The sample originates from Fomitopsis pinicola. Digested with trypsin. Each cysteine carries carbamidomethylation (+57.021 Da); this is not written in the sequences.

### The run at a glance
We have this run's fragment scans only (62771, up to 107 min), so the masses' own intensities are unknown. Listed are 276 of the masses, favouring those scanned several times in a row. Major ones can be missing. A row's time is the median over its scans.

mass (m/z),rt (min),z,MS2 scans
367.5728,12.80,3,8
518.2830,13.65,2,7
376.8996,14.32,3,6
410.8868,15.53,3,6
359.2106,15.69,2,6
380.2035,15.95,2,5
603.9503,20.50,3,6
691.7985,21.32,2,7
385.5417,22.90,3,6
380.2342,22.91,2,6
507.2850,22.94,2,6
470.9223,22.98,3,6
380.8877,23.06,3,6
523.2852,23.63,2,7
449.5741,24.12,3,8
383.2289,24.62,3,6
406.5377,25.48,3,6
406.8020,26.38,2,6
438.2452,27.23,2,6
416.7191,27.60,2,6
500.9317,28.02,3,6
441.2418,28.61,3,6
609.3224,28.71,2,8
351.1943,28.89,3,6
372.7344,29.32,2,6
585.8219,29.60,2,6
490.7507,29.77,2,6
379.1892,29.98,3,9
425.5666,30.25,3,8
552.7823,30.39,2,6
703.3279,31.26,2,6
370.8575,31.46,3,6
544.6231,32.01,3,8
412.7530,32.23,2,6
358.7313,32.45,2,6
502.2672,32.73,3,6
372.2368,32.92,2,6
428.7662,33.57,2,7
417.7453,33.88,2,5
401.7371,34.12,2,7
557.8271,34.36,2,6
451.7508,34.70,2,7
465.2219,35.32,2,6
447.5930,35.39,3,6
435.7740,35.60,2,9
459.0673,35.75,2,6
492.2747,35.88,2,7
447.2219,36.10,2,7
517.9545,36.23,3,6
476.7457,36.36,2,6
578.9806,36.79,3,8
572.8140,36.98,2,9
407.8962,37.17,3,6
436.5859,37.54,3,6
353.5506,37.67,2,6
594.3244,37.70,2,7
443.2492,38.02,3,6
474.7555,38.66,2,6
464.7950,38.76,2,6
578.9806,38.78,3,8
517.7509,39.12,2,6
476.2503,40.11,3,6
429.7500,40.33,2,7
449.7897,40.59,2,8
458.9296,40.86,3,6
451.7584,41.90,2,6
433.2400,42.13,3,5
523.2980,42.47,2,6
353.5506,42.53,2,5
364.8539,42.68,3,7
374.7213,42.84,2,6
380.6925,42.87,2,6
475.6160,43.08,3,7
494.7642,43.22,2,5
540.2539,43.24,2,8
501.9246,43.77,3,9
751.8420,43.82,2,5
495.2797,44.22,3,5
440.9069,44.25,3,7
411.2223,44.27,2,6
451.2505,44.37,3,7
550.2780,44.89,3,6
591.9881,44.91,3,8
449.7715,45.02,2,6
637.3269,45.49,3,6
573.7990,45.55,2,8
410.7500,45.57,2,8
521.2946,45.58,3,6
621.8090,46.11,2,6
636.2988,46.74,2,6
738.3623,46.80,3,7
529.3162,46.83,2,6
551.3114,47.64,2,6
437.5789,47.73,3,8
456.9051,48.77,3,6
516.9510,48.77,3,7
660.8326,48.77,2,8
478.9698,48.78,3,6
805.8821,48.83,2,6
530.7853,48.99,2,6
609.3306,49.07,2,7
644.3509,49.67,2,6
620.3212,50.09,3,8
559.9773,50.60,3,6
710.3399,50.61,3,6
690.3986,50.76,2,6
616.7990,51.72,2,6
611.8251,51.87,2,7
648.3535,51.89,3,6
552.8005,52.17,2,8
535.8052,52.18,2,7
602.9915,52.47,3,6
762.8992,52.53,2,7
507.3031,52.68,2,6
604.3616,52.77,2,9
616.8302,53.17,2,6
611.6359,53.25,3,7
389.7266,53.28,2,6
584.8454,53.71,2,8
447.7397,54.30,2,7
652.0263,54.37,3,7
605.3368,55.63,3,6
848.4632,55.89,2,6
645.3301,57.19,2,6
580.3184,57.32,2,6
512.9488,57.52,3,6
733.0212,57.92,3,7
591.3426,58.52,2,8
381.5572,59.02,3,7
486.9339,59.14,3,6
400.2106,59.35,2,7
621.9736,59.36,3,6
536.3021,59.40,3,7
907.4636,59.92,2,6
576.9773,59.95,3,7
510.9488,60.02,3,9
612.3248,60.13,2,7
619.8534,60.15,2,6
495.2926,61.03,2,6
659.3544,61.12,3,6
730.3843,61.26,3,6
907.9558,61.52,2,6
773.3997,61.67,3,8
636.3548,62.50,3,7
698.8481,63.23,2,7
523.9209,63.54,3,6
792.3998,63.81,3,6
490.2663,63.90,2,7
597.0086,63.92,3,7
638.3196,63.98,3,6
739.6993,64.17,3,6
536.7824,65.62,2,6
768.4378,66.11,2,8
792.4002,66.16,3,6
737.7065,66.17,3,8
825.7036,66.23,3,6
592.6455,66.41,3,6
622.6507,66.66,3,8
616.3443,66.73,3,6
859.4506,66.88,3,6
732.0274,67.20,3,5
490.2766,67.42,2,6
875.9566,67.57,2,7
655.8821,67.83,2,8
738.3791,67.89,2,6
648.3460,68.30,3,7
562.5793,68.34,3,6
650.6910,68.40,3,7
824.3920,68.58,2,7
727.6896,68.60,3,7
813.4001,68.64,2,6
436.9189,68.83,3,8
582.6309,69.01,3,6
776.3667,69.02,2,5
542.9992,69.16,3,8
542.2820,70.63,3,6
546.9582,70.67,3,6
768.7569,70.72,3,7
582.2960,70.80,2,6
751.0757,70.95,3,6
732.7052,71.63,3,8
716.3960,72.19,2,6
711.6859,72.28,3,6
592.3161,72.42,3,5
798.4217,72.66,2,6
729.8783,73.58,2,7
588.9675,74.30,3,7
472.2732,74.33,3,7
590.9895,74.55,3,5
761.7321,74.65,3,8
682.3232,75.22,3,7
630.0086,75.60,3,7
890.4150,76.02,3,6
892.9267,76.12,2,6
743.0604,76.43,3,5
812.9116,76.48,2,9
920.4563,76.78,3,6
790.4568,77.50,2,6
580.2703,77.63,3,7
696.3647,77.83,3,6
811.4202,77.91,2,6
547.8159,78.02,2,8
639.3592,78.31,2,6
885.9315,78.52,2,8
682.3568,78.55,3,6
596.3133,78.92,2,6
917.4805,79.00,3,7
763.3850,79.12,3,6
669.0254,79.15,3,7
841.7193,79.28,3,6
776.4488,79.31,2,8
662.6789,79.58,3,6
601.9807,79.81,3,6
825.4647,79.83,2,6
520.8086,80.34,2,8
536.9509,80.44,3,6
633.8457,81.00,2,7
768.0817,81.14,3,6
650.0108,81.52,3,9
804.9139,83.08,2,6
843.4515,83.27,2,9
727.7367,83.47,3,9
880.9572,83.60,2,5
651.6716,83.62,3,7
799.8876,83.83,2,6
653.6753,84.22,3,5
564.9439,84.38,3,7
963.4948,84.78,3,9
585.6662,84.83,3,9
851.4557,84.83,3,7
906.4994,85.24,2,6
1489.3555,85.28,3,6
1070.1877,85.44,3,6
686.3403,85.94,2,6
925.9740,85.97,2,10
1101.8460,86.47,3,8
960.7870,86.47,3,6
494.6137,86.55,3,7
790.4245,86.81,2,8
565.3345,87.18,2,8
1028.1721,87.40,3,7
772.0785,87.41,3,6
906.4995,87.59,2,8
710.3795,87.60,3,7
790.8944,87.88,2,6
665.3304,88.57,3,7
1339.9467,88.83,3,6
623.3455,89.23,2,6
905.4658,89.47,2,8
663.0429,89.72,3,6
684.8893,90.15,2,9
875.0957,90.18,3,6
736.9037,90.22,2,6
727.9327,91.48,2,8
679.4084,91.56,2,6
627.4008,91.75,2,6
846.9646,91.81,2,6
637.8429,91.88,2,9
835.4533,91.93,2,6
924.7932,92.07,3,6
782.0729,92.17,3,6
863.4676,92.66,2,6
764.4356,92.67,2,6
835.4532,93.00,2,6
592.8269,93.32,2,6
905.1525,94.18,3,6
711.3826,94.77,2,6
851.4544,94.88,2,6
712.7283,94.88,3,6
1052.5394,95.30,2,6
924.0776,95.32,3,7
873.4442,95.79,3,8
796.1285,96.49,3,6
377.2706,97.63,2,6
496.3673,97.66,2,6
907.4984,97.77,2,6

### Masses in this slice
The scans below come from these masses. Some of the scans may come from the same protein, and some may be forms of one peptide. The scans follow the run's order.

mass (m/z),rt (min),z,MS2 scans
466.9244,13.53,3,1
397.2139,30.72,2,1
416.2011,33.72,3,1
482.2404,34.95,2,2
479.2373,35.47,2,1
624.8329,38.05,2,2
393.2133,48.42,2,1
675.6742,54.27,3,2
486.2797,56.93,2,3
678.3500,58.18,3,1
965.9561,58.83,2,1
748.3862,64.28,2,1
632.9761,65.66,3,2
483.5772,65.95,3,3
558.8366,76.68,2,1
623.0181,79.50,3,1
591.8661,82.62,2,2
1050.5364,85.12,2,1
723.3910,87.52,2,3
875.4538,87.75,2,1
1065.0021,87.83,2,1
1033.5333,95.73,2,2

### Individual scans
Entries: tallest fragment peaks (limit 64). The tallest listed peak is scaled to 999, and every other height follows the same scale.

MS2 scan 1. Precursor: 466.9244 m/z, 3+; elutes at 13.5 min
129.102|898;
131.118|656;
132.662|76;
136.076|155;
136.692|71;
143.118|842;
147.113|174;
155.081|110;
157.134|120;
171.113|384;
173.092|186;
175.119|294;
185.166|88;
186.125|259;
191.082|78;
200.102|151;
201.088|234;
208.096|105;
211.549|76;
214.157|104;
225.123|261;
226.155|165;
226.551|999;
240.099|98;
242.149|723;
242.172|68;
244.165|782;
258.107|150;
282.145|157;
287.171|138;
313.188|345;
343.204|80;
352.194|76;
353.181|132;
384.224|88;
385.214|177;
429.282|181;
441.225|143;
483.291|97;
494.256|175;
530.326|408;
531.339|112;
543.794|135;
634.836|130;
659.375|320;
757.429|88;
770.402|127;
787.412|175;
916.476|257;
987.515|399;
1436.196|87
Peak assignments:
129.102,y1-H2O+
147.113,y1+
214.157,a2+
225.123,b2-NH3+
226.155,y2-H2O+
242.149,b2+
244.165,y2+
287.171,internal-TGK
313.188,b3+
384.224,internal-TGKP
385.214,y7-H2O++
429.282,y4+
483.291,b5+
494.256,y9++
530.326,y5+
543.794,y10++
634.836,y12-NH3++
659.375,y6+
770.402,y7-NH3+
916.476,y8+
987.515,y9+
Assignment: LQAVAEQETGKPK
Confidence: almost certain, 99%
From: UDP-N-acetylglucosamine diphosphorylase (FOMPIDRAFT_1150677, S8DVN1, Fomitopsis schrenkii)

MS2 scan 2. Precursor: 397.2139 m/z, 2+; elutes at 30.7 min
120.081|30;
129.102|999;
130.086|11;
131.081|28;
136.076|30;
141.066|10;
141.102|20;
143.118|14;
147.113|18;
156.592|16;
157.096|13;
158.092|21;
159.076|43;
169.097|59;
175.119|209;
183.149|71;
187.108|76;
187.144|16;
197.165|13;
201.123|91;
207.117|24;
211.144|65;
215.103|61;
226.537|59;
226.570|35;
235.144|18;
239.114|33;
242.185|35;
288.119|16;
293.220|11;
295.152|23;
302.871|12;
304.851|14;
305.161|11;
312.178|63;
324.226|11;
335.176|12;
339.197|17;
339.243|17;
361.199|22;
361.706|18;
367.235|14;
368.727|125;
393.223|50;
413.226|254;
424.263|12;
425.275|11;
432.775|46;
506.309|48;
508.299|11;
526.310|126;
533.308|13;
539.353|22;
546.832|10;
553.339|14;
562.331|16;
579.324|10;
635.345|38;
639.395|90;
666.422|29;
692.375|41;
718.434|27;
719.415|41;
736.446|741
Peak assignments:
120.081,imm F
131.081,a2+
141.066,b2-H2O+
158.092,y1-NH3+
159.076,b2+
175.119,y1+
288.119,b3+
305.161,y2-NH3+
393.223,y3+
506.309,y4+
635.345,y5+
692.375,y6+
Assignment: TGELAFR
Confidence: highly likely, 90%
From: UDP-N-acetylglucosamine diphosphorylase (FOMPIDRAFT_1150677, S8DVN1, Fomitopsis schrenkii)
Apparently also in the isolation window: VDLKPLITHR [z=3] - b2+ 215.103, y2+ 312.178, y3+ 413.226, y4+ 526.310, y5+ 639.395, b6+ 666.422, y6+ 736.446

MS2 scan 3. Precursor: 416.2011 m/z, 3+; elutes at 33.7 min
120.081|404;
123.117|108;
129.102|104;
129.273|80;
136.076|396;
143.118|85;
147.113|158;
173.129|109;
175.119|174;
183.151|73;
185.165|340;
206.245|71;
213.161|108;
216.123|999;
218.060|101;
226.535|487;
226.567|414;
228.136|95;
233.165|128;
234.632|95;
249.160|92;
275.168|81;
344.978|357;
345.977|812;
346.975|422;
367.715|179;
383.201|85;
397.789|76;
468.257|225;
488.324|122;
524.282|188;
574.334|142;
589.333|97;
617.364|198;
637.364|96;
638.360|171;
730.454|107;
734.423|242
Peak assignments:
129.102,y1-H2O+
136.076,imm Y
147.113,y1+
218.060,b2+
234.632,y4++
367.715,y7-NH3++
468.257,y4+
638.360,y6+
734.423,y7-NH3+
Assignment: GCYDIGLPSHK
Confidence: highly likely, 90%
From: UDP-N-acetylglucosamine diphosphorylase (FOMPIDRAFT_1150677, S8DVN1, Fomitopsis schrenkii)

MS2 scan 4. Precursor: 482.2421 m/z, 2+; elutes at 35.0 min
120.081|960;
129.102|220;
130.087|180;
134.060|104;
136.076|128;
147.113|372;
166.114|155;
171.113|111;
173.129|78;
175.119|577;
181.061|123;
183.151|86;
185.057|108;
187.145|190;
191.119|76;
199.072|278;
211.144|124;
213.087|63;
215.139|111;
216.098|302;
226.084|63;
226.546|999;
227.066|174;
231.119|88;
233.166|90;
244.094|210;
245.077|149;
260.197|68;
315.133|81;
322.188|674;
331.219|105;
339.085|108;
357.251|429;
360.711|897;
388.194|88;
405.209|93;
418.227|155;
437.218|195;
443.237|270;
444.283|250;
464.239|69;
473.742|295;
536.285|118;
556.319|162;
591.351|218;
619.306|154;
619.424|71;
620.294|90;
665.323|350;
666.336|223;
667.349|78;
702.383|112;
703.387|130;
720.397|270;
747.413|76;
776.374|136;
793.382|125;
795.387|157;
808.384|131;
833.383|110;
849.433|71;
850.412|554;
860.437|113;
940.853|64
Peak assignments:
120.081,imm F
129.102,y1-H2O+
130.087,y1-NH3+
147.113,y1+
216.098,a2+
226.084,b2-H2O+
227.066,b2-NH3+
244.094,b2+
260.197,y2+
357.251,y3+
444.283,y4+
591.351,y5+
702.383,y6-H2O+
720.397,y6+
849.433,y7+
Assignment: NEEFSPLK
Confidence: almost certain, 99%
From: UDP-N-acetylglucosamine diphosphorylase (FOMPIDRAFT_1150677, S8DVN1, Fomitopsis schrenkii)

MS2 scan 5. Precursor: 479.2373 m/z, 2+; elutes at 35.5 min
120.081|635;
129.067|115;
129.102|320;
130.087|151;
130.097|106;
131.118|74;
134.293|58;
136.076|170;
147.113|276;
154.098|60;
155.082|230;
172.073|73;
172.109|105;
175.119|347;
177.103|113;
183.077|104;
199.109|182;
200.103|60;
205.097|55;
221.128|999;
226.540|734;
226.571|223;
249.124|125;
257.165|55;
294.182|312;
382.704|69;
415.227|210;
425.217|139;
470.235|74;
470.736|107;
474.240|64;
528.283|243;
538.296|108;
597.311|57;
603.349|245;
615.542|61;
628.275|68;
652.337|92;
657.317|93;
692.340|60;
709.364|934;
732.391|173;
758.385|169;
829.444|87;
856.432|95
Peak assignments:
120.081,imm F
129.102,y1-H2O+
130.087,y1-NH3+
147.113,y1+
172.109,a2+
183.077,b2-NH3+
200.103,b2+
294.182,y2+
470.235,parent-H2O++
528.283,y4+
Assignment: QATESFFK
Confidence: almost certain, 99%
From: UDP-N-acetylglucosamine diphosphorylase (FOMPIDRAFT_1150677, S8DVN1, Fomitopsis schrenkii)
Apparently also in the isolation window: TFGNIYSR [z=2] - y1+ 175.119, b2+ 249.124, y3+ 425.217, y4+ 538.296, y6+ 709.364, y7+ 856.432

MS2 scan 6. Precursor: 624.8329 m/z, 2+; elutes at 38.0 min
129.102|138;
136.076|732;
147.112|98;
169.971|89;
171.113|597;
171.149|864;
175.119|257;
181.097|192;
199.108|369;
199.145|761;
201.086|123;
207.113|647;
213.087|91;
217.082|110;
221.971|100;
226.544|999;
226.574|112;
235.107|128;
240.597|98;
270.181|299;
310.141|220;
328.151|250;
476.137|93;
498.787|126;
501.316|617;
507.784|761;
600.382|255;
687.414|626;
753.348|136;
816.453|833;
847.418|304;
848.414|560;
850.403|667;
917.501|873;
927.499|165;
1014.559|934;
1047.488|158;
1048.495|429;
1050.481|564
Peak assignments:
136.076,imm Y
171.113,internal-VA
171.149,internal-VV-CO
175.119,y1+
181.097,internal-PT-H2O
199.108,internal-PT
199.145,internal-VV
207.113,a2+
217.082,internal-ES
235.107,b2+
270.181,internal-VVA
310.141,internal-PTE-H2O
328.151,internal-PTE
498.787,y10-H2O++
501.316,y5+
507.784,y10++
600.382,y6+
687.414,y7+
816.453,y8+
917.501,y9+
1014.559,y10+
Assignment: AYPTESVGVVAR
Confidence: almost certain, 99%
From: UDP-N-acetylglucosamine diphosphorylase (FOMPIDRAFT_1150677, S8DVN1, Fomitopsis schrenkii)

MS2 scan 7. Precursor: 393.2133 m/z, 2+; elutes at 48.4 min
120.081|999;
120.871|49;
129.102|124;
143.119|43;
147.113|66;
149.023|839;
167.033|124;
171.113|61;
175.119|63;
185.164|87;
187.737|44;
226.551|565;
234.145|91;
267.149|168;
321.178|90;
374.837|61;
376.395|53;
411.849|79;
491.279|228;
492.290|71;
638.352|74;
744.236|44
Peak assignments:
120.081,imm F
129.102,y1-H2O+
143.119,internal-GL-CO
147.113,y1+
171.113,internal-GL
234.145,y2+
267.149,a2+
321.178,y3+
491.279,y5+
638.352,y6+
Assignment: FFGLSSK
Confidence: almost certain, 99%
From: UDP-N-acetylglucosamine diphosphorylase (FOMPIDRAFT_1150677, S8DVN1, Fomitopsis schrenkii)

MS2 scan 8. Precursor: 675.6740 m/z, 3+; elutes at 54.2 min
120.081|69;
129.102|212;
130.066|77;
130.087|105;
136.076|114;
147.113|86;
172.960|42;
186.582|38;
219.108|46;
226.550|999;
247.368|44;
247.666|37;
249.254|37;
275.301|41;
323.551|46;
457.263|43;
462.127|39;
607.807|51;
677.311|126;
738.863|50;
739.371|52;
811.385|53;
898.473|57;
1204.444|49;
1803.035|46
Peak assignments:
120.081,imm F
129.102,y1-H2O+
130.087,y1-NH3+
136.076,imm Y
147.113,y1+
607.807,y10++
738.863,y12++
739.371,y12++ M+1
811.385,b7+
898.473,y7+
Assignment: KGSYLFDSQTGDRFYLK
Confidence: highly likely, 90%
From: 1,3-beta-glucanosyltransferase (FOMPIDRAFT_1054649, S8DNE0, Fomitopsis schrenkii)

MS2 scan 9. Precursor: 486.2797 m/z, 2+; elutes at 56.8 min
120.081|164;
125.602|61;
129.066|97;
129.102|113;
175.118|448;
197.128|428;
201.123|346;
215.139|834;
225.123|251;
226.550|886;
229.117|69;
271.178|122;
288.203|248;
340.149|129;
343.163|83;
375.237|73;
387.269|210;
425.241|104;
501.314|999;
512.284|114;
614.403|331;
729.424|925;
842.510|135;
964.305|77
Peak assignments:
175.118,y1+
201.123,internal-LD-CO
215.139,a2+
225.123,b2-H2O+
229.117,internal-LD
271.178,y2-NH3+
288.203,y2+
340.149,b3-H2O+
343.163,internal-DIN
387.269,y3+
501.314,y4+
614.403,y5+
729.424,y6+
842.510,y7+
Assignment: ELDINVIR
Confidence: almost certain, 99%
From: 1,3-beta-glucanosyltransferase (FOMPIDRAFT_1054649, S8DNE0, Fomitopsis schrenkii)

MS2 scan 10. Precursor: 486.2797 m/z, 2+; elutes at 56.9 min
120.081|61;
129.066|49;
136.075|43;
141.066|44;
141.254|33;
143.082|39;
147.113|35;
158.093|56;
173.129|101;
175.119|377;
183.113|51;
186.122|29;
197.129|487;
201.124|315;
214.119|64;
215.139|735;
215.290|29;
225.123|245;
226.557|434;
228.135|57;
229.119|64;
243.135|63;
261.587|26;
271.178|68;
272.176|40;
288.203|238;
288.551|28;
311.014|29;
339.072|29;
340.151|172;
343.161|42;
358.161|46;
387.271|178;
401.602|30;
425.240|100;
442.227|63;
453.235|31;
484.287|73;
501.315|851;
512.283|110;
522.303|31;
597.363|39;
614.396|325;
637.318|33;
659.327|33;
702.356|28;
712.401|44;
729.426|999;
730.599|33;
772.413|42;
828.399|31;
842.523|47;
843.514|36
The same precursor as scan 9 and at about the same time. Shared peaks include that scan's y1+, y2+, y3+, y4+, y5+ and y6+.
Peak assignments:
158.093,y1-NH3+
175.119,y1+
186.122,internal-NV-CO
201.124,internal-LD-CO
214.119,internal-NV
215.139,a2+
225.123,b2-H2O+
228.135,internal-IN
229.119,internal-LD
243.135,b2+
271.178,y2-NH3+
288.203,y2+
340.151,b3-H2O+
343.161,internal-DIN
358.161,b3+
387.271,y3+
442.227,internal-DINV
453.235,b4-H2O+
484.287,y4-NH3+
501.315,y4+
614.396,y5+
712.401,y6-NH3+
729.426,y6+
Assignment: ELDINVIR
Confidence: almost certain, 99%
From: 1,3-beta-glucanosyltransferase (FOMPIDRAFT_1054649, S8DNE0, Fomitopsis schrenkii)

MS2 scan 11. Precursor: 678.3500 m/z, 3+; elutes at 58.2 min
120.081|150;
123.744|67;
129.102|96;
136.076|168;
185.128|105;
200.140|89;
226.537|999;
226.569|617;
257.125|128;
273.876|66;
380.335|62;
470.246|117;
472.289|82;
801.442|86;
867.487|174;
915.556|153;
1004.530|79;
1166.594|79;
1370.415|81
Peak assignments:
120.081,imm F
136.076,imm Y
257.125,b3+
470.246,y4+
801.442,y7+
1166.594,y10+
Assignment: AANIVNHFYTTAFLHGTR
Confidence: about even, 60%
From: UDP-N-acetylglucosamine diphosphorylase (FOMPIDRAFT_1150677, S8DVN1, Fomitopsis schrenkii), if the peptide is right

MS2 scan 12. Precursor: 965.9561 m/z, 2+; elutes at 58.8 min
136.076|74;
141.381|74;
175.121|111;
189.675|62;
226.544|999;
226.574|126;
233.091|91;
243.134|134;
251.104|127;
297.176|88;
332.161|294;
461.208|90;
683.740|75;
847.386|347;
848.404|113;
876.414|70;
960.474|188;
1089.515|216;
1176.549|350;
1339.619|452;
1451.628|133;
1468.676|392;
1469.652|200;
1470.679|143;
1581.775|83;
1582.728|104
Peak assignments:
136.076,imm Y
175.121,y1+
233.091,b2-H2O+
243.134,internal-IE
251.104,b2+
332.161,b3-H2O+
847.386,y7+
960.474,y8+
1089.515,y9+
1176.549,y10+
1339.619,y11+
1451.628,y12-NH3+
1468.676,y12+
Assignment: YSVIEYSEISQEQAER
Confidence: almost certain, 99%
From: UDP-N-acetylglucosamine diphosphorylase (FOMPIDRAFT_1150677, S8DVN1, Fomitopsis schrenkii)

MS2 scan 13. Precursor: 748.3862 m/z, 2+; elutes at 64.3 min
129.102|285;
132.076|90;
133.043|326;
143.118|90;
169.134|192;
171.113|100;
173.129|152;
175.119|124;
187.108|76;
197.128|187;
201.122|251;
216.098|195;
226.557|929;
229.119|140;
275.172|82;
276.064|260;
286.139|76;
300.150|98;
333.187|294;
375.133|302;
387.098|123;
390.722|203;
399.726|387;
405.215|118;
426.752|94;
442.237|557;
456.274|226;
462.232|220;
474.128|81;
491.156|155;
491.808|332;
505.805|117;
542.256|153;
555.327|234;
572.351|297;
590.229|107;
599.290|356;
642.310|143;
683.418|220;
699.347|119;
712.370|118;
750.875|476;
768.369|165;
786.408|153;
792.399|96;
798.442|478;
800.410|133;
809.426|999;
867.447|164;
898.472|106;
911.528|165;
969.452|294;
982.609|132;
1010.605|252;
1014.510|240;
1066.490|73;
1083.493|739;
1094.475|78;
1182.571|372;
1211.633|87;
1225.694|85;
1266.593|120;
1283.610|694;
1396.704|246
Peak assignments:
129.102,y1-H2O+
133.043,imm C(cam)
143.118,a2+
171.113,b2+
275.172,y2+
286.139,b3+
768.369,y6+
867.447,y7+
1014.510,y8+
1396.704,y12+
Assignment: VADPVFVGYCIQK
Confidence: highly likely, 90%
From: UDP-N-acetylglucosamine diphosphorylase (FOMPIDRAFT_1150677, S8DVN1, Fomitopsis schrenkii)

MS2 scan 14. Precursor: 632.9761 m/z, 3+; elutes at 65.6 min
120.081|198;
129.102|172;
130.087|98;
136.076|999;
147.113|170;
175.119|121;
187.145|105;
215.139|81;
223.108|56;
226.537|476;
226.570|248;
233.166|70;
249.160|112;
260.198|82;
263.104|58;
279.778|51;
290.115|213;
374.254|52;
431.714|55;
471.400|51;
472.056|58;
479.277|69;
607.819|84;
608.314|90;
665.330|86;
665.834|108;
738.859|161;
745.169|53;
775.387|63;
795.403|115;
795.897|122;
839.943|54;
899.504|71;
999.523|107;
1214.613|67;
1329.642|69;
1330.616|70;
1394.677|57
Compared with scan 8, this peptide measures about 128.09 Da lighter. Shared peaks include that scan's y1+, y10++ and y12++.
Peak assignments:
120.081,imm F
129.102,y1-H2O+
130.087,y1-NH3+
136.076,imm Y
147.113,y1+
260.198,y2+
263.104,internal-FD
290.115,b3-H2O+
607.819,y10++
665.330,y11++
665.834,y11++ M+1
738.859,y12++
795.403,y13++
999.523,y8+
1214.613,y10+
1329.642,y11+
Assignment: GSYLFDSQTGDRFYLK
Confidence: highly likely, 90%
From: 1,3-beta-glucanosyltransferase (FOMPIDRAFT_1054649, S8DNE0, Fomitopsis schrenkii)

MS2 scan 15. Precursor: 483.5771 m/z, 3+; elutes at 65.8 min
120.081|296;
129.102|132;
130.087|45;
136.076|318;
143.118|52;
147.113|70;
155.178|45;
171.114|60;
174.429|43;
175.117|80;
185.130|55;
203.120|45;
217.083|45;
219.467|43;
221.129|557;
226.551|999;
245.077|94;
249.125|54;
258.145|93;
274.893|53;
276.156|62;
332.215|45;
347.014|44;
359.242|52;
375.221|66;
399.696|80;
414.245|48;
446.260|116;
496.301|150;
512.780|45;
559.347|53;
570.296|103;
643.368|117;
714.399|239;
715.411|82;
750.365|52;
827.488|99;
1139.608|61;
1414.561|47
Peak assignments:
120.081,imm F
175.117,y1+
221.129,a2+
249.125,b2+
359.242,y3+
414.245,y7++
496.301,y4+
643.368,y5+
714.399,y6+
827.488,y7+
Assignment: TFEDELAFHIAR
Confidence: almost certain, 99%
From: UDP-N-acetylglucosamine diphosphorylase (FOMPIDRAFT_1150677, S8DVN1, Fomitopsis schrenkii)

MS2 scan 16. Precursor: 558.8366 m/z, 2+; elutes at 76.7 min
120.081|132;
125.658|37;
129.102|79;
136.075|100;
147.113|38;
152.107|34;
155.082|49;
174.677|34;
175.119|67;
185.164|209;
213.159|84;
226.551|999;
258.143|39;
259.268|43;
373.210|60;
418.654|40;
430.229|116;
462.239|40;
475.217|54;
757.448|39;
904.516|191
Peak assignments:
120.081,imm F
129.102,y1-H2O+
147.113,y1+
185.164,a2+
213.159,b2+
258.143,y2-H2O+
373.210,y3+
430.229,y4+
757.448,y7+
904.516,y8+
Assignment: LVFTLLGPEK
Confidence: almost certain, 99%
From: Mannosyltransferase (DAEQUDRAFT_659673, A0A165UID0, Daedalea quercina)

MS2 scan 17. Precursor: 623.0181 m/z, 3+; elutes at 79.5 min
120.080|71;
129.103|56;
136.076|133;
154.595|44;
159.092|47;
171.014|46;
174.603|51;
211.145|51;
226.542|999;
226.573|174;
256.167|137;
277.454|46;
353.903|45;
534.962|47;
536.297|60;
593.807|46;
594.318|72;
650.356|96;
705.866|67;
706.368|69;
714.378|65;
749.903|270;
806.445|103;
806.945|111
Peak assignments:
256.167,b3+
536.297,y9++
593.807,y10++
650.356,y11++
705.866,y12-NH3++
706.368,y12-NH3++ M+1
714.378,y12++
749.903,y13++
806.445,y14++
806.945,y14++ M+1
Assignment: AALLAQLDALDIDRVNR
Confidence: highly likely, 90%
From: UDP-N-acetylglucosamine diphosphorylase (FOMPIDRAFT_1150677, S8DVN1, Fomitopsis schrenkii)

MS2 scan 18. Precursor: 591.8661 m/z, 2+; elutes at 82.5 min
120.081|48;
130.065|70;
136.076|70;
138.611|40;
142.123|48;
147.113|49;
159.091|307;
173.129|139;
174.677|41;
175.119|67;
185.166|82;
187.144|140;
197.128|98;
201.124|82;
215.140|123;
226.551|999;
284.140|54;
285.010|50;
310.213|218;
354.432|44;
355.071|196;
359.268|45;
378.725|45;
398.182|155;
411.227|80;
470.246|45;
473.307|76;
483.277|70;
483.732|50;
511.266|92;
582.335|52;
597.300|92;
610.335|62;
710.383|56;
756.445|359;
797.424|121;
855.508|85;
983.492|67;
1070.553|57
Peak assignments:
147.113,y1+
159.091,imm W
187.144,a2+
197.128,b2-H2O+
215.140,b2+
310.213,b3-H2O+
359.268,y3+
378.725,y6++
398.182,internal-PWN
473.307,y4+
511.266,internal-PWNI
610.335,internal-PWNIV
756.445,y6+
855.508,y7+
Assignment: LTIVPWNIVK
Confidence: almost certain, 99%
From: Mannosyltransferase (DAEQUDRAFT_659673, A0A165UID0, Daedalea quercina)

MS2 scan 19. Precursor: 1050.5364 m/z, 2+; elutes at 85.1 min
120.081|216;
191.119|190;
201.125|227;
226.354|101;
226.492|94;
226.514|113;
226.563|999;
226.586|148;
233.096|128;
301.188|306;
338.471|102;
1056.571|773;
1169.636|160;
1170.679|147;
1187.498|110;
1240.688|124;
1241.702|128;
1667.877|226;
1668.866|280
Peak assignments:
201.125,b2+
1056.571,y10+
1169.636,y11+
1240.688,y12+
1241.702,y12+ M+1
1667.877,y16+
1668.866,y16+ M+1
Assignment: SLMTPSNEALPDEAITALAR
Confidence: highly likely, 90%
From: FAD-binding PCMH-type domain-containing protein (FOMPIDRAFT_90150, S8FJ82, Fomitopsis schrenkii)

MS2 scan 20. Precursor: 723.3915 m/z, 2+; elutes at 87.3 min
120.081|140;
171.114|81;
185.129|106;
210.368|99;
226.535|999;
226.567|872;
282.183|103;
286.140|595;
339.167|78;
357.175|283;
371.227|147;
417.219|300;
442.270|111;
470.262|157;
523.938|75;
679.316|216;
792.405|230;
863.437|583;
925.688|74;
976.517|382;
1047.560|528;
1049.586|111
Peak assignments:
120.081,imm F
171.114,b2+
185.129,internal-IA
286.140,b3+
357.175,internal-GDIA
417.219,y4+
442.270,a5+
470.262,b5+
679.316,y6+
792.405,y7+
863.437,y8+
976.517,y9+
1047.560,y10+
Assignment: LGDIAIALFDQGGR
Confidence: almost certain, 99%
From: FAD-binding PCMH-type domain-containing protein (FOMPIDRAFT_90150, S8FJ82, Fomitopsis schrenkii)

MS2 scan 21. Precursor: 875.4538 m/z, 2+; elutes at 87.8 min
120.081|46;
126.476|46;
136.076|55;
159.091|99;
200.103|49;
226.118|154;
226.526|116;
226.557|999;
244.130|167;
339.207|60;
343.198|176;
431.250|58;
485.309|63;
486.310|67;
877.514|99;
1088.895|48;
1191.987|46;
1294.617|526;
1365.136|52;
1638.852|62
Peak assignments:
136.076,imm Y
159.091,imm W
226.118,b3-H2O+
244.130,b3+
343.198,b4+
1294.617,y11+
Assignment: GSVVIPWYVMTSGPTR
Confidence: about even, 60%
From: UDP-N-acetylglucosamine diphosphorylase (FOMPIDRAFT_1150677, S8DVN1, Fomitopsis schrenkii), if the peptide is right

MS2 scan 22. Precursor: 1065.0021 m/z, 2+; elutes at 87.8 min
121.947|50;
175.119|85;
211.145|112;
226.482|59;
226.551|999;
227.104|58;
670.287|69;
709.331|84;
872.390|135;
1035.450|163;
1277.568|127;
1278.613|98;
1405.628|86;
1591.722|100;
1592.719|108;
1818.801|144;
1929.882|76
Peak assignments:
175.119,y1+
211.145,b2+
670.287,internal-PEWQE
709.331,y6+
872.390,y7+
1035.450,y8+
1277.568,y10+
1405.628,y11+
1591.722,y12+
1592.719,y12+ M+1
Assignment: LPTPEWQELYYGTNFDR
Confidence: almost certain, 99%
From: a variant or close relative of FAD-binding PCMH-type domain-containing protein (FOMPIDRAFT_90150, S8FJ82, Fomitopsis schrenkii)

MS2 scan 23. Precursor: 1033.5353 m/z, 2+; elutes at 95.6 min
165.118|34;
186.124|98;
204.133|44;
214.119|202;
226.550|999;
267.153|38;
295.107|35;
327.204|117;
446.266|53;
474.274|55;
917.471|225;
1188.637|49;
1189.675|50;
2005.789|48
Peak assignments:
186.124,a2+
204.133,y2+
214.119,b2+
327.204,b3+
446.266,y4+
474.274,b4+
917.471,y8+
1188.637,y11+
Assignment: NVIFFEQGTLPCLTLEGK
Confidence: highly likely, 90%
From: UDP-N-acetylglucosamine diphosphorylase (FOMPIDRAFT_1150677, S8DVN1, Fomitopsis schrenkii)

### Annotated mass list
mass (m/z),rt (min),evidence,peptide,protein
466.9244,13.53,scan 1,LQAVAEQETGKPK,UDP-N-acetylglucosamine diphosphorylase (S8DVN1)
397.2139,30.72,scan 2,TGELAFR,UDP-N-acetylglucosamine diphosphorylase (S8DVN1)
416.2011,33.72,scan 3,GCYDIGLPSHK,UDP-N-acetylglucosamine diphosphorylase (S8DVN1)
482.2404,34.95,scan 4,NEEFSPLK,UDP-N-acetylglucosamine diphosphorylase (S8DVN1)
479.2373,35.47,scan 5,QATESFFK,UDP-N-acetylglucosamine diphosphorylase (S8DVN1)
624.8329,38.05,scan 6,AYPTESVGVVAR,UDP-N-acetylglucosamine diphosphorylase (S8DVN1)
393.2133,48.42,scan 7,FFGLSSK,UDP-N-acetylglucosamine diphosphorylase (S8DVN1)
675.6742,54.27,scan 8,KGSYLFDSQTGDRFYLK,"1,3-beta-glucanosyltransferase (S8DNE0)"
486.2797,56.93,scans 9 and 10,ELDINVIR,"1,3-beta-glucanosyltransferase (S8DNE0)"
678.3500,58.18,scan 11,AANIVNHFYTTAFLHGTR (uncertain),"UDP-N-acetylglucosamine diphosphorylase (S8DVN1), if the peptide is right"
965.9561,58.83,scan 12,YSVIEYSEISQEQAER,UDP-N-acetylglucosamine diphosphorylase (S8DVN1)
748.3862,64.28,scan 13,VADPVFVGYCIQK,UDP-N-acetylglucosamine diphosphorylase (S8DVN1)
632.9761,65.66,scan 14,GSYLFDSQTGDRFYLK,"1,3-beta-glucanosyltransferase (S8DNE0)"
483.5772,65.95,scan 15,TFEDELAFHIAR,UDP-N-acetylglucosamine diphosphorylase (S8DVN1)
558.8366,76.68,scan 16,LVFTLLGPEK,Mannosyltransferase (A0A165UID0)
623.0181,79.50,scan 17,AALLAQLDALDIDRVNR,UDP-N-acetylglucosamine diphosphorylase (S8DVN1)
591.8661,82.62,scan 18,LTIVPWNIVK,Mannosyltransferase (A0A165UID0)
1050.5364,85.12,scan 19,SLMTPSNEALPDEAITALAR,FAD-binding PCMH-type domain-containing protein (S8FJ82)
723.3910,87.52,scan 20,LGDIAIALFDQGGR,FAD-binding PCMH-type domain-containing protein (S8FJ82)
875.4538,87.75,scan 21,GSVVIPWYVMTSGPTR (uncertain),"UDP-N-acetylglucosamine diphosphorylase (S8DVN1), if the peptide is right"
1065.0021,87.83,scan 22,LPTPEWQELYYGTNFDR,a variant or close relative of FAD-binding PCMH-type domain-containing protein (S8FJ82)
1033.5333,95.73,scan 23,NVIFFEQGTLPCLTLEGK,UDP-N-acetylglucosamine diphosphorylase (S8DVN1)

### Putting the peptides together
- Scans 1, 2, 3, 4, 5, 6, 7, 12, 13, 15, 17 and 23: 12 peptides of UDP-N-acetylglucosamine diphosphorylase (FOMPIDRAFT_1150677, S8DVN1, Fomitopsis schrenkii). These scans cover residues 31-47, 122-132, 145-157, 174-181, 185-209, 268-280, 292-303, 308-323, 328-334, 353-364 and 409-416 of its 491 residues. Scans 11 and 21 may belong here too.
- Scans 8, 9, 10 and 14: 3 peptides of 1,3-beta-glucanosyltransferase (FOMPIDRAFT_1054649, S8DNE0, Fomitopsis schrenkii). These scans cover residues 26-42 and 82-89 of its 548 residues.
- Scans 16 and 18: 2 peptides of Mannosyltransferase (DAEQUDRAFT_659673, A0A165UID0, Daedalea quercina). These scans cover residues 117-126 and 292-301 of its 686 residues.
- Scans 19, 20 and 22: 3 peptides of FAD-binding PCMH-type domain-containing protein (FOMPIDRAFT_90150, S8FJ82, Fomitopsis schrenkii) or of its close relatives.